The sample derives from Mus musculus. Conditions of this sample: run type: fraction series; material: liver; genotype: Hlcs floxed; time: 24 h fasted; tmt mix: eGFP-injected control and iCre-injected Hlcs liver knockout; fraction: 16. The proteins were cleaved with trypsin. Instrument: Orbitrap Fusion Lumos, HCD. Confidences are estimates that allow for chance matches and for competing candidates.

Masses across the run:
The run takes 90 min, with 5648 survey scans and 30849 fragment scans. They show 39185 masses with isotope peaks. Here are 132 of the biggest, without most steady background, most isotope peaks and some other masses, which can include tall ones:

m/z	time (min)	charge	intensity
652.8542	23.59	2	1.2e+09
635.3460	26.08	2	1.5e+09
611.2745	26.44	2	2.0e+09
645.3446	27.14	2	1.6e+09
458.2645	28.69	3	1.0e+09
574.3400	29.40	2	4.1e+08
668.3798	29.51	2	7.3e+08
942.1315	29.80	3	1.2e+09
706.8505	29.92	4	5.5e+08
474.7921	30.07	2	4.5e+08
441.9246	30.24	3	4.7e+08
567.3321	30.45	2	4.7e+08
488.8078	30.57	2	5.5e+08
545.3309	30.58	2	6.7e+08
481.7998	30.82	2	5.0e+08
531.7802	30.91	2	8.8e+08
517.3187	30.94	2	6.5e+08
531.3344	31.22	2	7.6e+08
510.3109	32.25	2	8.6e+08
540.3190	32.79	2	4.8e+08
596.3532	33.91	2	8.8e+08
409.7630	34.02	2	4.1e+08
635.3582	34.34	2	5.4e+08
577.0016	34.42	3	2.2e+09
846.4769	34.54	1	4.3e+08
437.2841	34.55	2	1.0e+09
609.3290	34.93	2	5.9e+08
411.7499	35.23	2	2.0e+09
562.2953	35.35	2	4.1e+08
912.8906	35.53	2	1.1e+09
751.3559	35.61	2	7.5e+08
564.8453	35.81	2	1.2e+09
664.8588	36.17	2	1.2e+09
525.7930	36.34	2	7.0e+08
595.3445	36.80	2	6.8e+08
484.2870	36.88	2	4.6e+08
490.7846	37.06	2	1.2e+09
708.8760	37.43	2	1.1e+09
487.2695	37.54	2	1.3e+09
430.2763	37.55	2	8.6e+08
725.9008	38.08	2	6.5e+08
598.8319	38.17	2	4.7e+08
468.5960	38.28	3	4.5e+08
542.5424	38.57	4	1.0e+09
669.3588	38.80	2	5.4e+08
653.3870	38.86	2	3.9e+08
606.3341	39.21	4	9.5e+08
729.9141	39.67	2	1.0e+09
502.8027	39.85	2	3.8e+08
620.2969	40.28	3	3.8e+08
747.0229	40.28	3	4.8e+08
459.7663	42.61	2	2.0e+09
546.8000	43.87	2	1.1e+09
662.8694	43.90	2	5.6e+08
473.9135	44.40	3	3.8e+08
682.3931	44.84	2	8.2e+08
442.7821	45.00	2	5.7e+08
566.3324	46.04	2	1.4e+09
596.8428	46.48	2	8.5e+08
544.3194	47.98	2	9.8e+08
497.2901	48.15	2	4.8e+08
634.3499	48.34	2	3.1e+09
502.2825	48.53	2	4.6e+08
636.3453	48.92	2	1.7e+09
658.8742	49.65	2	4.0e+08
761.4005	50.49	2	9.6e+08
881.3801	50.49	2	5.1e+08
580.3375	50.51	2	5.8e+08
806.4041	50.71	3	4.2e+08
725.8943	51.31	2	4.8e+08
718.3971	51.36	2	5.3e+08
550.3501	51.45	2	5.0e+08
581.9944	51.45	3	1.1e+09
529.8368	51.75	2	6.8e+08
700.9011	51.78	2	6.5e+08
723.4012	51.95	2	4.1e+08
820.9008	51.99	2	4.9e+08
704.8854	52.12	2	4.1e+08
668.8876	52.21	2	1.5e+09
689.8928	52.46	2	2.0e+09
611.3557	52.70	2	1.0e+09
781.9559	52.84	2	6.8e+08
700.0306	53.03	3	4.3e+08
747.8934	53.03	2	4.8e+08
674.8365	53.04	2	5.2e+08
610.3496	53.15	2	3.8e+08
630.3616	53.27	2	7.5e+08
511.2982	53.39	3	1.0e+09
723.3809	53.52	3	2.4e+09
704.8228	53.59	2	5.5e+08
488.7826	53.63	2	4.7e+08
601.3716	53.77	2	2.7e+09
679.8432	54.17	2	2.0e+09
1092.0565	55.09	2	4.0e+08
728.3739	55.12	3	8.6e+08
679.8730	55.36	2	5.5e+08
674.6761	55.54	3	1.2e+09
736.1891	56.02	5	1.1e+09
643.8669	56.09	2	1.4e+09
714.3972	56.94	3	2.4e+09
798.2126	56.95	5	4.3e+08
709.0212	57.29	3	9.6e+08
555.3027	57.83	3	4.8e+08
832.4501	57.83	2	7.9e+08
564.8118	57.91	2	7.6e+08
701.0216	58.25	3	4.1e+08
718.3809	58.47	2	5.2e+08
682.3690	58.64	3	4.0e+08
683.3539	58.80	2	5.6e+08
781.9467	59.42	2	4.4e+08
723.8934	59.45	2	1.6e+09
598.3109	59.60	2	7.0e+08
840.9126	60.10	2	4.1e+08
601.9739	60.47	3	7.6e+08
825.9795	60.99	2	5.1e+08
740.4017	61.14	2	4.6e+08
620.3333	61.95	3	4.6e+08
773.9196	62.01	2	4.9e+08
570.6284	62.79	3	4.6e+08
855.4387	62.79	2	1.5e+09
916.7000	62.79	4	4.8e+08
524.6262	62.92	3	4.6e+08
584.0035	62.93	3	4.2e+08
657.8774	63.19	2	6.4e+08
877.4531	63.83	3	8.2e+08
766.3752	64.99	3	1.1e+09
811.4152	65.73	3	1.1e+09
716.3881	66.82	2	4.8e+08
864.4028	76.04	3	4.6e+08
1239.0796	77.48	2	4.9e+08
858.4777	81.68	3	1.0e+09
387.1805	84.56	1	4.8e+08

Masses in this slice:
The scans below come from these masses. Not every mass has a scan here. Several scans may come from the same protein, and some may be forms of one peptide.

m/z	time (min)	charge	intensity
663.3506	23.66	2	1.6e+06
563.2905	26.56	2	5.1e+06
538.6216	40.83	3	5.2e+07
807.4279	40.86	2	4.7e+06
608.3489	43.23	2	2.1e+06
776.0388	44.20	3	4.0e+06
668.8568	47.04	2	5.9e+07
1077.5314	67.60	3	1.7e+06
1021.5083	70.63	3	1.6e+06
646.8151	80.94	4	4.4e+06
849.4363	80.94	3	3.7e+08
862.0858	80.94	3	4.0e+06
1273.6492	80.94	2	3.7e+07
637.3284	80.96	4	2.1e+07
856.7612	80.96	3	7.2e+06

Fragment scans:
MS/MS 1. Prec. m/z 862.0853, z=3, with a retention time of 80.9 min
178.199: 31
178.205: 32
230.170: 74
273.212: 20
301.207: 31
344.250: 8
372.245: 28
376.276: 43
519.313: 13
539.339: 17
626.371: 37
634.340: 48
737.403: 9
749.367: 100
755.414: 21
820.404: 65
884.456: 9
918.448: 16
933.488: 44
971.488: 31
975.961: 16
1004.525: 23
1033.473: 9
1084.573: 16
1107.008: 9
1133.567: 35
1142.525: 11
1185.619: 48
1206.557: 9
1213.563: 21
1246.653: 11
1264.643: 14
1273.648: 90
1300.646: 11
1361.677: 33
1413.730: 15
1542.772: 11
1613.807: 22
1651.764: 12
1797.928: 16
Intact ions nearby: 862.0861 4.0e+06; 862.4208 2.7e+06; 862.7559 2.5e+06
Rank 1: [TMT6plex]-AAFDDAIAELDTLSEESYK[TMT6plex], carrying a calcium ion in place of two protons (+37.947 Da) at an undetermined site (highly likely)
Source protein: 14-3-3 protein epsilon (Ywhae, P62259)
Assignments:
178.199: 31 = unknown
178.205: 32 = unknown
230.170: 74 = intact tag
273.212: 20 = a1
301.207: 31 = b1
344.250: 8 = a2
372.245: 28 = b2
376.276: 43 = y1
519.313: 13 = b3
539.339: 17 = y2
626.371: 37 = y3
634.340: 48 = b4
737.403: 9 = y4-H2O
749.367: 100 = b5
755.414: 21 = y4
820.404: 65 = b6
884.456: 9 = y5
918.448: 16 = y14++
933.488: 44 = b7
971.488: 31 = y6
975.961: 16 = y15++
1004.525: 23 = b8
1033.473: 9 = y16++
1084.573: 16 = y7
1107.008: 9 = y17++
1133.567: 35 = b9
1142.525: 11 = y18++
1185.619: 48 = y8
1206.557: 9 = unknown
1213.563: 21 = unknown
1246.653: 11 = b10
1264.643: 14 = unknown
1273.648: 90 = unknown
1300.646: 11 = unknown
1361.677: 33 = unknown
1413.730: 15 = unknown
1542.772: 11 = unknown
1613.807: 22 = unknown
1651.764: 12 = y12
1797.928: 16 = unknown

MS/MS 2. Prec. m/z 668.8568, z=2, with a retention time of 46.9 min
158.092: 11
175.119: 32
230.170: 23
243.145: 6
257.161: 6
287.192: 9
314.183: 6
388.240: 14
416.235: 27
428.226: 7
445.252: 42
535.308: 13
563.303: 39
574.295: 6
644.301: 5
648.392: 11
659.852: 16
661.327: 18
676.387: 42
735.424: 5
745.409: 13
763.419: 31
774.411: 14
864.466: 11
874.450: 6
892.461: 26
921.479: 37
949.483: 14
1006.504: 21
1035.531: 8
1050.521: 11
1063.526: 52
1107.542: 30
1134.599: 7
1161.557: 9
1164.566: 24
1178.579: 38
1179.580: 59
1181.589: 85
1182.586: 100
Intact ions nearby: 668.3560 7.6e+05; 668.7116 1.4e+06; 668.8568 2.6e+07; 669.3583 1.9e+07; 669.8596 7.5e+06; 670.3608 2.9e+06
Rank 1: [TMT6plex]-GEFLSEGGGVR (almost certain)
Source protein: Fibrinogen alpha chain (Fga, E9PV24)
Assignments:
158.092: 11 = y1-NH3
175.119: 32 = y1
230.170: 23 = intact tag
243.145: 6 = unknown
257.161: 6 = y2-NH3
287.192: 9 = b1
314.183: 6 = y3-NH3
388.240: 14 = a2
416.235: 27 = b2
428.226: 7 = y5-NH3
445.252: 42 = y5
535.308: 13 = a3
563.303: 39 = b3
574.295: 6 = y6
644.301: 5 = y7-NH3
648.392: 11 = a4
659.852: 16 = prec-H2O++
661.327: 18 = y7
676.387: 42 = b4
735.424: 5 = a5
745.409: 13 = b5-H2O
763.419: 31 = b5
774.411: 14 = y8
864.466: 11 = a6
874.450: 6 = b6-H2O
892.461: 26 = b6
921.479: 37 = y9
949.483: 14 = b7
1006.504: 21 = b8
1035.531: 8 = a9
1050.521: 11 = y10
1063.526: 52 = b9
1107.542: 30 = unknown
1134.599: 7 = unknown
1161.557: 9 = unknown
1164.566: 24 = unknown
1178.579: 38 = unknown
1179.580: 59 = unknown
1181.589: 85 = unknown
1182.586: 100 = unknown

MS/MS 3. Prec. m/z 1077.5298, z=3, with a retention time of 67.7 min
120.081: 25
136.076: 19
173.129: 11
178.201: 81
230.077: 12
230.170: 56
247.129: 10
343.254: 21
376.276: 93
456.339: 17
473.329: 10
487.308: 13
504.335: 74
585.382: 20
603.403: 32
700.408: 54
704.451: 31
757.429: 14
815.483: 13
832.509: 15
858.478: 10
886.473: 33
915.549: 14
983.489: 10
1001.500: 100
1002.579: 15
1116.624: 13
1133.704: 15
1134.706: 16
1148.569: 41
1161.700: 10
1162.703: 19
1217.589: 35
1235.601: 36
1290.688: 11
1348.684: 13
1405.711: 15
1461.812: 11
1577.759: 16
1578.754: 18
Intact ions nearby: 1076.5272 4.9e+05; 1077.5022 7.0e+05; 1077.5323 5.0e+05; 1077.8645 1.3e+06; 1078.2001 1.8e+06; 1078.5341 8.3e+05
Rank 1: [TMT6plex]-LLEDGEDFSLNDALDSSNSM[Oxidation]QTVQK[TMT6plex] (almost certain)
Source protein: Keratin, type I cytoskeletal 18 (Krt18, P05784) (or a close relative)
Assignments:
120.081: 25 = imm F
136.076: 19 = unknown
173.129: 11 = unknown
178.201: 81 = unknown
230.077: 12 = internal-ND
230.170: 56 = intact tag
247.129: 10 = unknown
343.254: 21 = b1
376.276: 93 = y1
456.339: 17 = b2
473.329: 10 = unknown
487.308: 13 = y2-NH3
504.335: 74 = y2
585.382: 20 = b3
603.403: 32 = y3
700.408: 54 = b4
704.451: 31 = y4
757.429: 14 = b5
815.483: 13 = y5-NH3
832.509: 15 = y5
858.478: 10 = a6
886.473: 33 = b6
915.549: 14 = y6-CH4SO
983.489: 10 = b7-H2O
1001.500: 100 = b7
1002.579: 15 = y7-CH4SO
1116.624: 13 = y8-CH4SO
1133.704: 15 = unknown
1134.706: 16 = unknown
1148.569: 41 = b8
1161.700: 10 = unknown
1162.703: 19 = unknown
1217.589: 35 = b9-H2O
1235.601: 36 = b9
1290.688: 11 = y10-CH4SO
1348.684: 13 = b10
1405.711: 15 = y11-CH4SO
1461.812: 11 = unknown
1577.759: 16 = b12
1578.754: 18 = b12 M+1

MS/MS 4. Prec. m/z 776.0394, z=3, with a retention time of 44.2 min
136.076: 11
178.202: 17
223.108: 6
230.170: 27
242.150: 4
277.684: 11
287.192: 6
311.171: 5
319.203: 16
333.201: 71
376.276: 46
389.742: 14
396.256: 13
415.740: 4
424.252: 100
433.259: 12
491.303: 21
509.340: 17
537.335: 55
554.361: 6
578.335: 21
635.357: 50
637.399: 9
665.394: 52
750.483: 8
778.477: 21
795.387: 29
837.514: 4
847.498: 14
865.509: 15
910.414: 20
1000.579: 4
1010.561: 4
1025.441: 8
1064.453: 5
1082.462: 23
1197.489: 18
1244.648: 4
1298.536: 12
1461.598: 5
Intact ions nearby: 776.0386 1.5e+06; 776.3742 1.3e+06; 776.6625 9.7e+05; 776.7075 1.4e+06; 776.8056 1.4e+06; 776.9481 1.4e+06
Rank 1: [TMT6plex]-GHIQLSYTDGDDC[Carbamidomethyl]GSDK[TMT6plex] (almost certain)
Source protein: Cation-independent mannose-6-phosphate receptor (Igf2r, Q07113)
Assignments:
136.076: 11 = imm Y
178.202: 17 = unknown
223.108: 6 = unknown
230.170: 27 = intact tag
242.150: 4 = internal-IQ
277.684: 11 = unknown
287.192: 6 = b1
311.171: 5 = unknown
319.203: 16 = unknown
333.201: 71 = b4++
376.276: 46 = y1
389.742: 14 = b5++
396.256: 13 = a2
415.740: 4 = unknown
424.252: 100 = b2
433.259: 12 = b6++
491.303: 21 = y2
509.340: 17 = a3
537.335: 55 = b3
554.361: 6 = unknown
578.335: 21 = y3
635.357: 50 = y4
637.399: 9 = a4
665.394: 52 = b4
750.483: 8 = a5
778.477: 21 = b5
795.387: 29 = y5
837.514: 4 = a6
847.498: 14 = b6-H2O
865.509: 15 = b6
910.414: 20 = y6
1000.579: 4 = unknown
1010.561: 4 = b7-H2O
1025.441: 8 = y7
1064.453: 5 = y8-H2O
1082.462: 23 = y8
1197.489: 18 = y9
1244.648: 4 = b9
1298.536: 12 = y10
1461.598: 5 = y11

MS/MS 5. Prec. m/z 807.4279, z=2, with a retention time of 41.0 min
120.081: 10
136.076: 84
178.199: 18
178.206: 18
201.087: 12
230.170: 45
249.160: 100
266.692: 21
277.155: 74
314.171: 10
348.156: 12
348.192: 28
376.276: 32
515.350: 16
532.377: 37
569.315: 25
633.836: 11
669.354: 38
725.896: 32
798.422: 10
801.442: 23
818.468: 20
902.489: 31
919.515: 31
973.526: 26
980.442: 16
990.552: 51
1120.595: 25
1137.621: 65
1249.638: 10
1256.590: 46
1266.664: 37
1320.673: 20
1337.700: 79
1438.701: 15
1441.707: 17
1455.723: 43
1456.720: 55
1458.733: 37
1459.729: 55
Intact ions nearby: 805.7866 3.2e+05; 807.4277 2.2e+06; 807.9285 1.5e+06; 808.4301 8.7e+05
Rank 1: YLAEFATGNDRK[TMT6plex] (almost certain)
Source protein: 14-3-3 protein epsilon (Ywhae, P62259)
Assignments:
120.081: 10 = imm F
136.076: 84 = imm Y
178.199: 18 = unknown
178.206: 18 = unknown
201.087: 12 = internal-AE
230.170: 45 = intact tag
249.160: 100 = a2
266.692: 21 = unknown
277.155: 74 = b2
314.171: 10 = internal-LAE
348.156: 12 = internal-AEF
348.192: 28 = b3
376.276: 32 = y1
515.350: 16 = y2-NH3
532.377: 37 = y2
569.315: 25 = y8++
633.836: 11 = y9++
669.354: 38 = y10++
725.896: 32 = y11++
798.422: 10 = prec-H2O++
801.442: 23 = y5-NH3
818.468: 20 = y5
902.489: 31 = y6-NH3
919.515: 31 = y6
973.526: 26 = y7-NH3
980.442: 16 = unknown
990.552: 51 = y7
1120.595: 25 = y8-NH3
1137.621: 65 = y8
1249.638: 10 = y9-NH3
1256.590: 46 = unknown
1266.664: 37 = y9
1320.673: 20 = y10-NH3
1337.700: 79 = y10
1438.701: 15 = unknown
1441.707: 17 = unknown
1455.723: 43 = unknown
1456.720: 55 = unknown
1458.733: 37 = unknown
1459.729: 55 = unknown

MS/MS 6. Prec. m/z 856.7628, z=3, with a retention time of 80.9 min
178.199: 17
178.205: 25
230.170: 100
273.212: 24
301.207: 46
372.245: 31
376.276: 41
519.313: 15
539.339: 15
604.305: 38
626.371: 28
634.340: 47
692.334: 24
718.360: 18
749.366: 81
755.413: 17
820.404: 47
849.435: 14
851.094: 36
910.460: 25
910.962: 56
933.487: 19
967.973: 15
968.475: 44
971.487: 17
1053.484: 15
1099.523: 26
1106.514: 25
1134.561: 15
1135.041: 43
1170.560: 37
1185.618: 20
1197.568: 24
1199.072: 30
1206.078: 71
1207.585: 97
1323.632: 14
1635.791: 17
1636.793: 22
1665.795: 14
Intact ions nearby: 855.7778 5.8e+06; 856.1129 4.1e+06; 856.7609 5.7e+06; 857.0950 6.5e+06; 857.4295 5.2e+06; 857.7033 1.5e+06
Compared with scan 1, this peptide measures about 15.97 Da lighter. The peaks in common include scan 1's b6, b7, y1, y2, y3, y4, y6 and y8. Shifted by that mass, divided by the ion's charge: that scan's y12 to 1635.791, y14++ to 910.460, y15++ to 967.973.
Rank 1: [TMT6plex]-AAFDDAIAELDTLSEESYK[TMT6plex], carrying a sodium ion in place of a proton (+21.982 Da) at an undetermined site (highly likely)
Source protein: 14-3-3 protein epsilon (Ywhae, P62259)
Assignments:
178.199: 17 = unknown
178.205: 25 = unknown
230.170: 100 = intact tag
273.212: 24 = a1
301.207: 46 = b1
372.245: 31 = b2
376.276: 41 = y1
519.313: 15 = b3
539.339: 15 = y2
604.305: 38 = unknown
626.371: 28 = y3
634.340: 47 = b4
692.334: 24 = unknown
718.360: 18 = y10++
749.366: 81 = b5
755.413: 17 = y4
820.404: 47 = b6
849.435: 14 = unknown
851.094: 36 = prec-NH3+++
910.460: 25 = y14++
910.962: 56 = unknown
933.487: 19 = b7
967.973: 15 = y15++
968.475: 44 = unknown
971.487: 17 = y6
1053.484: 15 = unknown
1099.523: 26 = unknown
1106.514: 25 = unknown
1134.561: 15 = unknown
1135.041: 43 = unknown
1170.560: 37 = unknown
1185.618: 20 = y8
1197.568: 24 = unknown
1199.072: 30 = unknown
1206.078: 71 = unknown
1207.585: 97 = unknown
1323.632: 14 = unknown
1635.791: 17 = y12
1636.793: 22 = y12 M+1
1665.795: 14 = unknown

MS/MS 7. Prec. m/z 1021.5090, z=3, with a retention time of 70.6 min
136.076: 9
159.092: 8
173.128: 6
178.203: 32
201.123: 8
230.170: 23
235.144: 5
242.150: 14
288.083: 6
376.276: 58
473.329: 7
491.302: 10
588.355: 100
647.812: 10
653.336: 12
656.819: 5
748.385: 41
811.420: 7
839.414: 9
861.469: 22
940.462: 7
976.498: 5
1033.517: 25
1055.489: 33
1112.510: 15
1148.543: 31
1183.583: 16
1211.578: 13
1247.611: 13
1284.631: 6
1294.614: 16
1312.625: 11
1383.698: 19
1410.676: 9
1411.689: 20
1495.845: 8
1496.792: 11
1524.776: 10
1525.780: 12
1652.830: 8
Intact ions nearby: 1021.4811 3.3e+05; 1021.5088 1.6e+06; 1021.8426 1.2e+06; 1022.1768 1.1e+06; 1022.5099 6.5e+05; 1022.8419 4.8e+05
Rank 1: VRDGPQWTDGVTVLQYVDGDLC[Carbamidomethyl]PDK[TMT6plex] (almost certain)
Source protein: Cation-independent mannose-6-phosphate receptor (Igf2r, Q07113)
Assignments:
136.076: 9 = imm Y
159.092: 8 = imm W
173.128: 6 = internal-VT-CO
178.203: 32 = unknown
201.123: 8 = internal-VT
230.170: 23 = intact tag
235.144: 5 = unknown
242.150: 14 = internal-LQ
288.083: 6 = internal-DGD
376.276: 58 = y1
473.329: 7 = unknown
491.302: 10 = y2
588.355: 100 = y3
647.812: 10 = b12-H2O++
653.336: 12 = b6
656.819: 5 = b12++
748.385: 41 = y4
811.420: 7 = a7
839.414: 9 = b7
861.469: 22 = y5
940.462: 7 = b8
976.498: 5 = y6
1033.517: 25 = y7
1055.489: 33 = b9
1112.510: 15 = b10
1148.543: 31 = y8
1183.583: 16 = a11
1211.578: 13 = b11
1247.611: 13 = y9
1284.631: 6 = a12
1294.614: 16 = b12-H2O
1312.625: 11 = b12
1383.698: 19 = a13
1410.676: 9 = y10
1411.689: 20 = b13
1495.845: 8 = unknown
1496.792: 11 = a14
1524.776: 10 = b14
1525.780: 12 = b14 M+1
1652.830: 8 = b15

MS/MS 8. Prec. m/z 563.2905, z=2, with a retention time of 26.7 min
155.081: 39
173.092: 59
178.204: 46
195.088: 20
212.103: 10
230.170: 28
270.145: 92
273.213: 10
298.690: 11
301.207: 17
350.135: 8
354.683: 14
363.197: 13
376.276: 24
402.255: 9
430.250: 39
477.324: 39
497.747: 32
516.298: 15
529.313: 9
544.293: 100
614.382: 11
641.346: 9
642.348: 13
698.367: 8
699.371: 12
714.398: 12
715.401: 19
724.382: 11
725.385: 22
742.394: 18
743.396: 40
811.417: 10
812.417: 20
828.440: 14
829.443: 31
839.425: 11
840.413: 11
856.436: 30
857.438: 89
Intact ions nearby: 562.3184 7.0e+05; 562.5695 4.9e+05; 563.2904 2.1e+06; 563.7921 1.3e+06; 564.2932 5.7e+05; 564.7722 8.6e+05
Rank 1: [TMT6plex]-AENPTNPGP (almost certain)
Source protein: Fibrinogen alpha chain (Fga, E9PV24)
Assignments:
155.081: 39 = y2-H2O
173.092: 59 = y2
178.204: 46 = unknown
195.088: 20 = unknown
212.103: 10 = internal-NP
230.170: 28 = intact tag
270.145: 92 = y3
273.213: 10 = a1
298.690: 11 = unknown
301.207: 17 = b1
350.135: 8 = unknown
354.683: 14 = unknown
363.197: 13 = unknown
376.276: 24 = unknown
402.255: 9 = a2
430.250: 39 = b2
477.324: 39 = unknown
497.747: 32 = unknown
516.298: 15 = a3
529.313: 9 = unknown
544.293: 100 = b3
614.382: 11 = unknown
641.346: 9 = b4
642.348: 13 = unknown
698.367: 8 = unknown
699.371: 12 = unknown
714.398: 12 = a5
715.401: 19 = unknown
724.382: 11 = b5-H2O
725.385: 22 = unknown
742.394: 18 = b5
743.396: 40 = unknown
811.417: 10 = unknown
812.417: 20 = unknown
828.440: 14 = a6
829.443: 31 = unknown
839.425: 11 = unknown
840.413: 11 = unknown
856.436: 30 = b6
857.438: 89 = unknown

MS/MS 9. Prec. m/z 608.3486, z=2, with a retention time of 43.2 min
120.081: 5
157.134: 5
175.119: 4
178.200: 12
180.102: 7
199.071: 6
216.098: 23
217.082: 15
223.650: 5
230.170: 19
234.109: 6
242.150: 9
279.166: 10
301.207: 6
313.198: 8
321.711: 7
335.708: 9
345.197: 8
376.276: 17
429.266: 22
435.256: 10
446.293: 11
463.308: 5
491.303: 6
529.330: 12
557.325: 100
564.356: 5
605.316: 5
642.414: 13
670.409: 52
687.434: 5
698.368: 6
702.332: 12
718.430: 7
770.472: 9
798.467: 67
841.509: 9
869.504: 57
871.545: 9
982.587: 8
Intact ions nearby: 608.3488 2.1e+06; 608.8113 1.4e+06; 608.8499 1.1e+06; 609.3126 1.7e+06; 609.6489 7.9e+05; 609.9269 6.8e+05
Rank 1: [TMT6plex]-AQQIQALQS (almost certain)
Source protein: Fibrinogen alpha chain (Fga, E9PV24)
Assignments:
120.081: 5 = unknown
157.134: 5 = unknown
175.119: 4 = unknown
178.200: 12 = unknown
180.102: 7 = unknown
199.071: 6 = unknown
216.098: 23 = y2-H2O
217.082: 15 = y2-NH3
223.650: 5 = unknown
230.170: 19 = intact tag
234.109: 6 = y2
242.150: 9 = internal-QI
279.166: 10 = unknown
301.207: 6 = b1
313.198: 8 = unknown
321.711: 7 = unknown
335.708: 9 = unknown
345.197: 8 = unknown
376.276: 17 = unknown
429.266: 22 = b2
435.256: 10 = unknown
446.293: 11 = unknown
463.308: 5 = unknown
491.303: 6 = unknown
529.330: 12 = a3
557.325: 100 = b3
564.356: 5 = unknown
605.316: 5 = unknown
642.414: 13 = a4
670.409: 52 = b4
687.434: 5 = unknown
698.368: 6 = unknown
702.332: 12 = unknown
718.430: 7 = unknown
770.472: 9 = a5
798.467: 67 = b5
841.509: 9 = a6
869.504: 57 = b6
871.545: 9 = unknown
982.587: 8 = b7

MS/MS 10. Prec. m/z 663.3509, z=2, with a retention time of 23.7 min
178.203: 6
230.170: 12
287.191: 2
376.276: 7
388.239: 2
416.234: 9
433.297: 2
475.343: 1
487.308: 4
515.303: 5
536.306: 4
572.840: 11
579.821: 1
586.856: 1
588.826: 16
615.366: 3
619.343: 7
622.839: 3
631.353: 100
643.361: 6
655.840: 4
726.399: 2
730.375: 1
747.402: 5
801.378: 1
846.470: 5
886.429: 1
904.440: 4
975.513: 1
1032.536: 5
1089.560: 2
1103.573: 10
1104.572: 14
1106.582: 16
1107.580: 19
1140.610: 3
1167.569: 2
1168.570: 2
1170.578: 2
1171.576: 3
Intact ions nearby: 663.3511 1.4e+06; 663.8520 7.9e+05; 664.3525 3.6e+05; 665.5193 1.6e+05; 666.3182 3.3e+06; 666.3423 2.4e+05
Rank 1: [TMT6plex]-GEVQM[Oxidation]C[Carbamidomethyl]K[TMT6plex] (highly likely)
Source protein: V-type immunoglobulin domain-containing suppressor of T-cell activation (Vsir, Q9D659)
Assignments:
178.203: 6 = unknown
230.170: 12 = intact tag
287.191: 2 = b1
376.276: 7 = y1
388.239: 2 = a2
416.234: 9 = b2
433.297: 2 = unknown
475.343: 1 = unknown
487.308: 4 = a3
515.303: 5 = b3
536.306: 4 = y2
572.840: 11 = unknown
579.821: 1 = unknown
586.856: 1 = unknown
588.826: 16 = unknown
615.366: 3 = a4
619.343: 7 = y3-CH4SO
622.839: 3 = unknown
631.353: 100 = prec-CH4SO++
643.361: 6 = b4
655.840: 4 = unknown
726.399: 2 = b5-CH4SO
730.375: 1 = unknown
747.402: 5 = y4-CH4SO
801.378: 1 = unknown
846.470: 5 = y5-CH4SO
886.429: 1 = b6-CH4SO
904.440: 4 = unknown
975.513: 1 = y6-CH4SO
1032.536: 5 = unknown
1089.560: 2 = unknown
1103.573: 10 = unknown
1104.572: 14 = unknown
1106.582: 16 = unknown
1107.580: 19 = unknown
1140.610: 3 = unknown
1167.569: 2 = unknown
1168.570: 2 = unknown
1170.578: 2 = unknown
1171.576: 3 = unknown

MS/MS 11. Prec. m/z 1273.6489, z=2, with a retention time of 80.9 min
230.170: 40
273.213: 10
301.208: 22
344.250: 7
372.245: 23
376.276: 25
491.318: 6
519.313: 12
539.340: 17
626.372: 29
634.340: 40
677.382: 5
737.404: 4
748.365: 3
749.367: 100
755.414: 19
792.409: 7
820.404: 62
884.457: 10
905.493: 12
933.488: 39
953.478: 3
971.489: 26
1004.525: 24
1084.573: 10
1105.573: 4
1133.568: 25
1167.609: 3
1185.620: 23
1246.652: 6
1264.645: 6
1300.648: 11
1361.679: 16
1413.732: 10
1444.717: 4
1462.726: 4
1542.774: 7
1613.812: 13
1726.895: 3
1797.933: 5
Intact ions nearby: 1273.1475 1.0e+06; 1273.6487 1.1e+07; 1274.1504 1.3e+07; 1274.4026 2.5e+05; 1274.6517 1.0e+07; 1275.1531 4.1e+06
Relative to scan 6, this peptide measures about 21.98 Da lighter. Shared peaks include that scan's b6, b7, y1, y2, y3, y4, y6 and y8. Shifted by that mass: that scan's y12 to 1613.812.
Rank 1: [TMT6plex]-AAFDDAIAELDTLSEESYK[TMT6plex] (almost certain)
Source protein: 14-3-3 protein epsilon (Ywhae, P62259)
Assignments:
230.170: 40 = intact tag
273.213: 10 = a1
301.208: 22 = b1
344.250: 7 = a2
372.245: 23 = b2
376.276: 25 = y1
491.318: 6 = a3
519.313: 12 = b3
539.340: 17 = y2
626.372: 29 = y3
634.340: 40 = b4
677.382: 5 = unknown
737.404: 4 = y4-H2O
748.365: 3 = unknown
749.367: 100 = b5
755.414: 19 = y4
792.409: 7 = a6
820.404: 62 = b6
884.457: 10 = y5
905.493: 12 = a7
933.488: 39 = b7
953.478: 3 = y6-H2O
971.489: 26 = y6
1004.525: 24 = b8
1084.573: 10 = y7
1105.573: 4 = a9
1133.568: 25 = b9
1167.609: 3 = y8-H2O
1185.620: 23 = y8
1246.652: 6 = b10
1264.645: 6 = prec-H2O++
1300.648: 11 = y9
1361.679: 16 = b11
1413.732: 10 = y10
1444.717: 4 = b12-H2O
1462.726: 4 = b12
1542.774: 7 = y11
1613.812: 13 = y12
1726.895: 3 = y13
1797.933: 5 = y14

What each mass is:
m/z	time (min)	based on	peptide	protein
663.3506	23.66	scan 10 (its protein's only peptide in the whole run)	[TMT6plex]-GEVQM[Oxidation]C[Carbamidomethyl]K[TMT6plex]	Vsir (rests on one peptide)
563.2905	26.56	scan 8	[TMT6plex]-AENPTNPGP	Fga
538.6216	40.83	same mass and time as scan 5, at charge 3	YLAEFATGNDRK[TMT6plex]	Ywhae
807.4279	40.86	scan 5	YLAEFATGNDRK[TMT6plex]	Ywhae
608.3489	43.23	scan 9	[TMT6plex]-AQQIQALQS	Fga
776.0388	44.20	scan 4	[TMT6plex]-GHIQLSYTDGDDC[Carbamidomethyl]GSDK[TMT6plex]	Igf2r
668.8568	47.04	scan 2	[TMT6plex]-GEFLSEGGGVR	Fga
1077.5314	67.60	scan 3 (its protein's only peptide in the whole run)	[TMT6plex]-LLEDGEDFSLNDALDSSNSM[Oxidation]QTVQK[TMT6plex]	Krt18 (or a close relative) (rests on one peptide)
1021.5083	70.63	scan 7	VRDGPQWTDGVTVLQYVDGDLC[Carbamidomethyl]PDK[TMT6plex]	Igf2r
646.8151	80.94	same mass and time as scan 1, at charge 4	[TMT6plex]-AAFDDAIAELDTLSEESYK[TMT6plex] + a calcium ion in place of two protons (+37.947 Da) (site open)	Ywhae
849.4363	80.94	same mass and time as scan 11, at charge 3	[TMT6plex]-AAFDDAIAELDTLSEESYK[TMT6plex]	Ywhae
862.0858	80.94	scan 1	[TMT6plex]-AAFDDAIAELDTLSEESYK[TMT6plex], carrying a calcium ion in place of two protons (+37.947 Da) at an undetermined site	Ywhae
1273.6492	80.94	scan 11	[TMT6plex]-AAFDDAIAELDTLSEESYK[TMT6plex]	Ywhae
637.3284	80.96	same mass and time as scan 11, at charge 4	[TMT6plex]-AAFDDAIAELDTLSEESYK[TMT6plex]	Ywhae
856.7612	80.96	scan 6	[TMT6plex]-AAFDDAIAELDTLSEESYK[TMT6plex] with a sodium ion in place of a proton (+21.982 Da); the site is not settled	Ywhae

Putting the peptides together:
- Scans 1, 5, 6 and 11: 2 peptides of 14-3-3 protein epsilon (Ywhae, P62259). These scans cover residues 131-142 and 197-215 of its 255 residues.
- Scans 2, 8 and 9: 3 peptides of Fibrinogen alpha chain (Fga, E9PV24). These scans cover residues 26-36, 150-158 and 296-304 of its 789 residues.
- Scans 4 and 7: 2 peptides of Cation-independent mannose-6-phosphate receptor (Igf2r, Q07113). These scans cover residues 554-570 and 1433-1457 of its 2483 residues.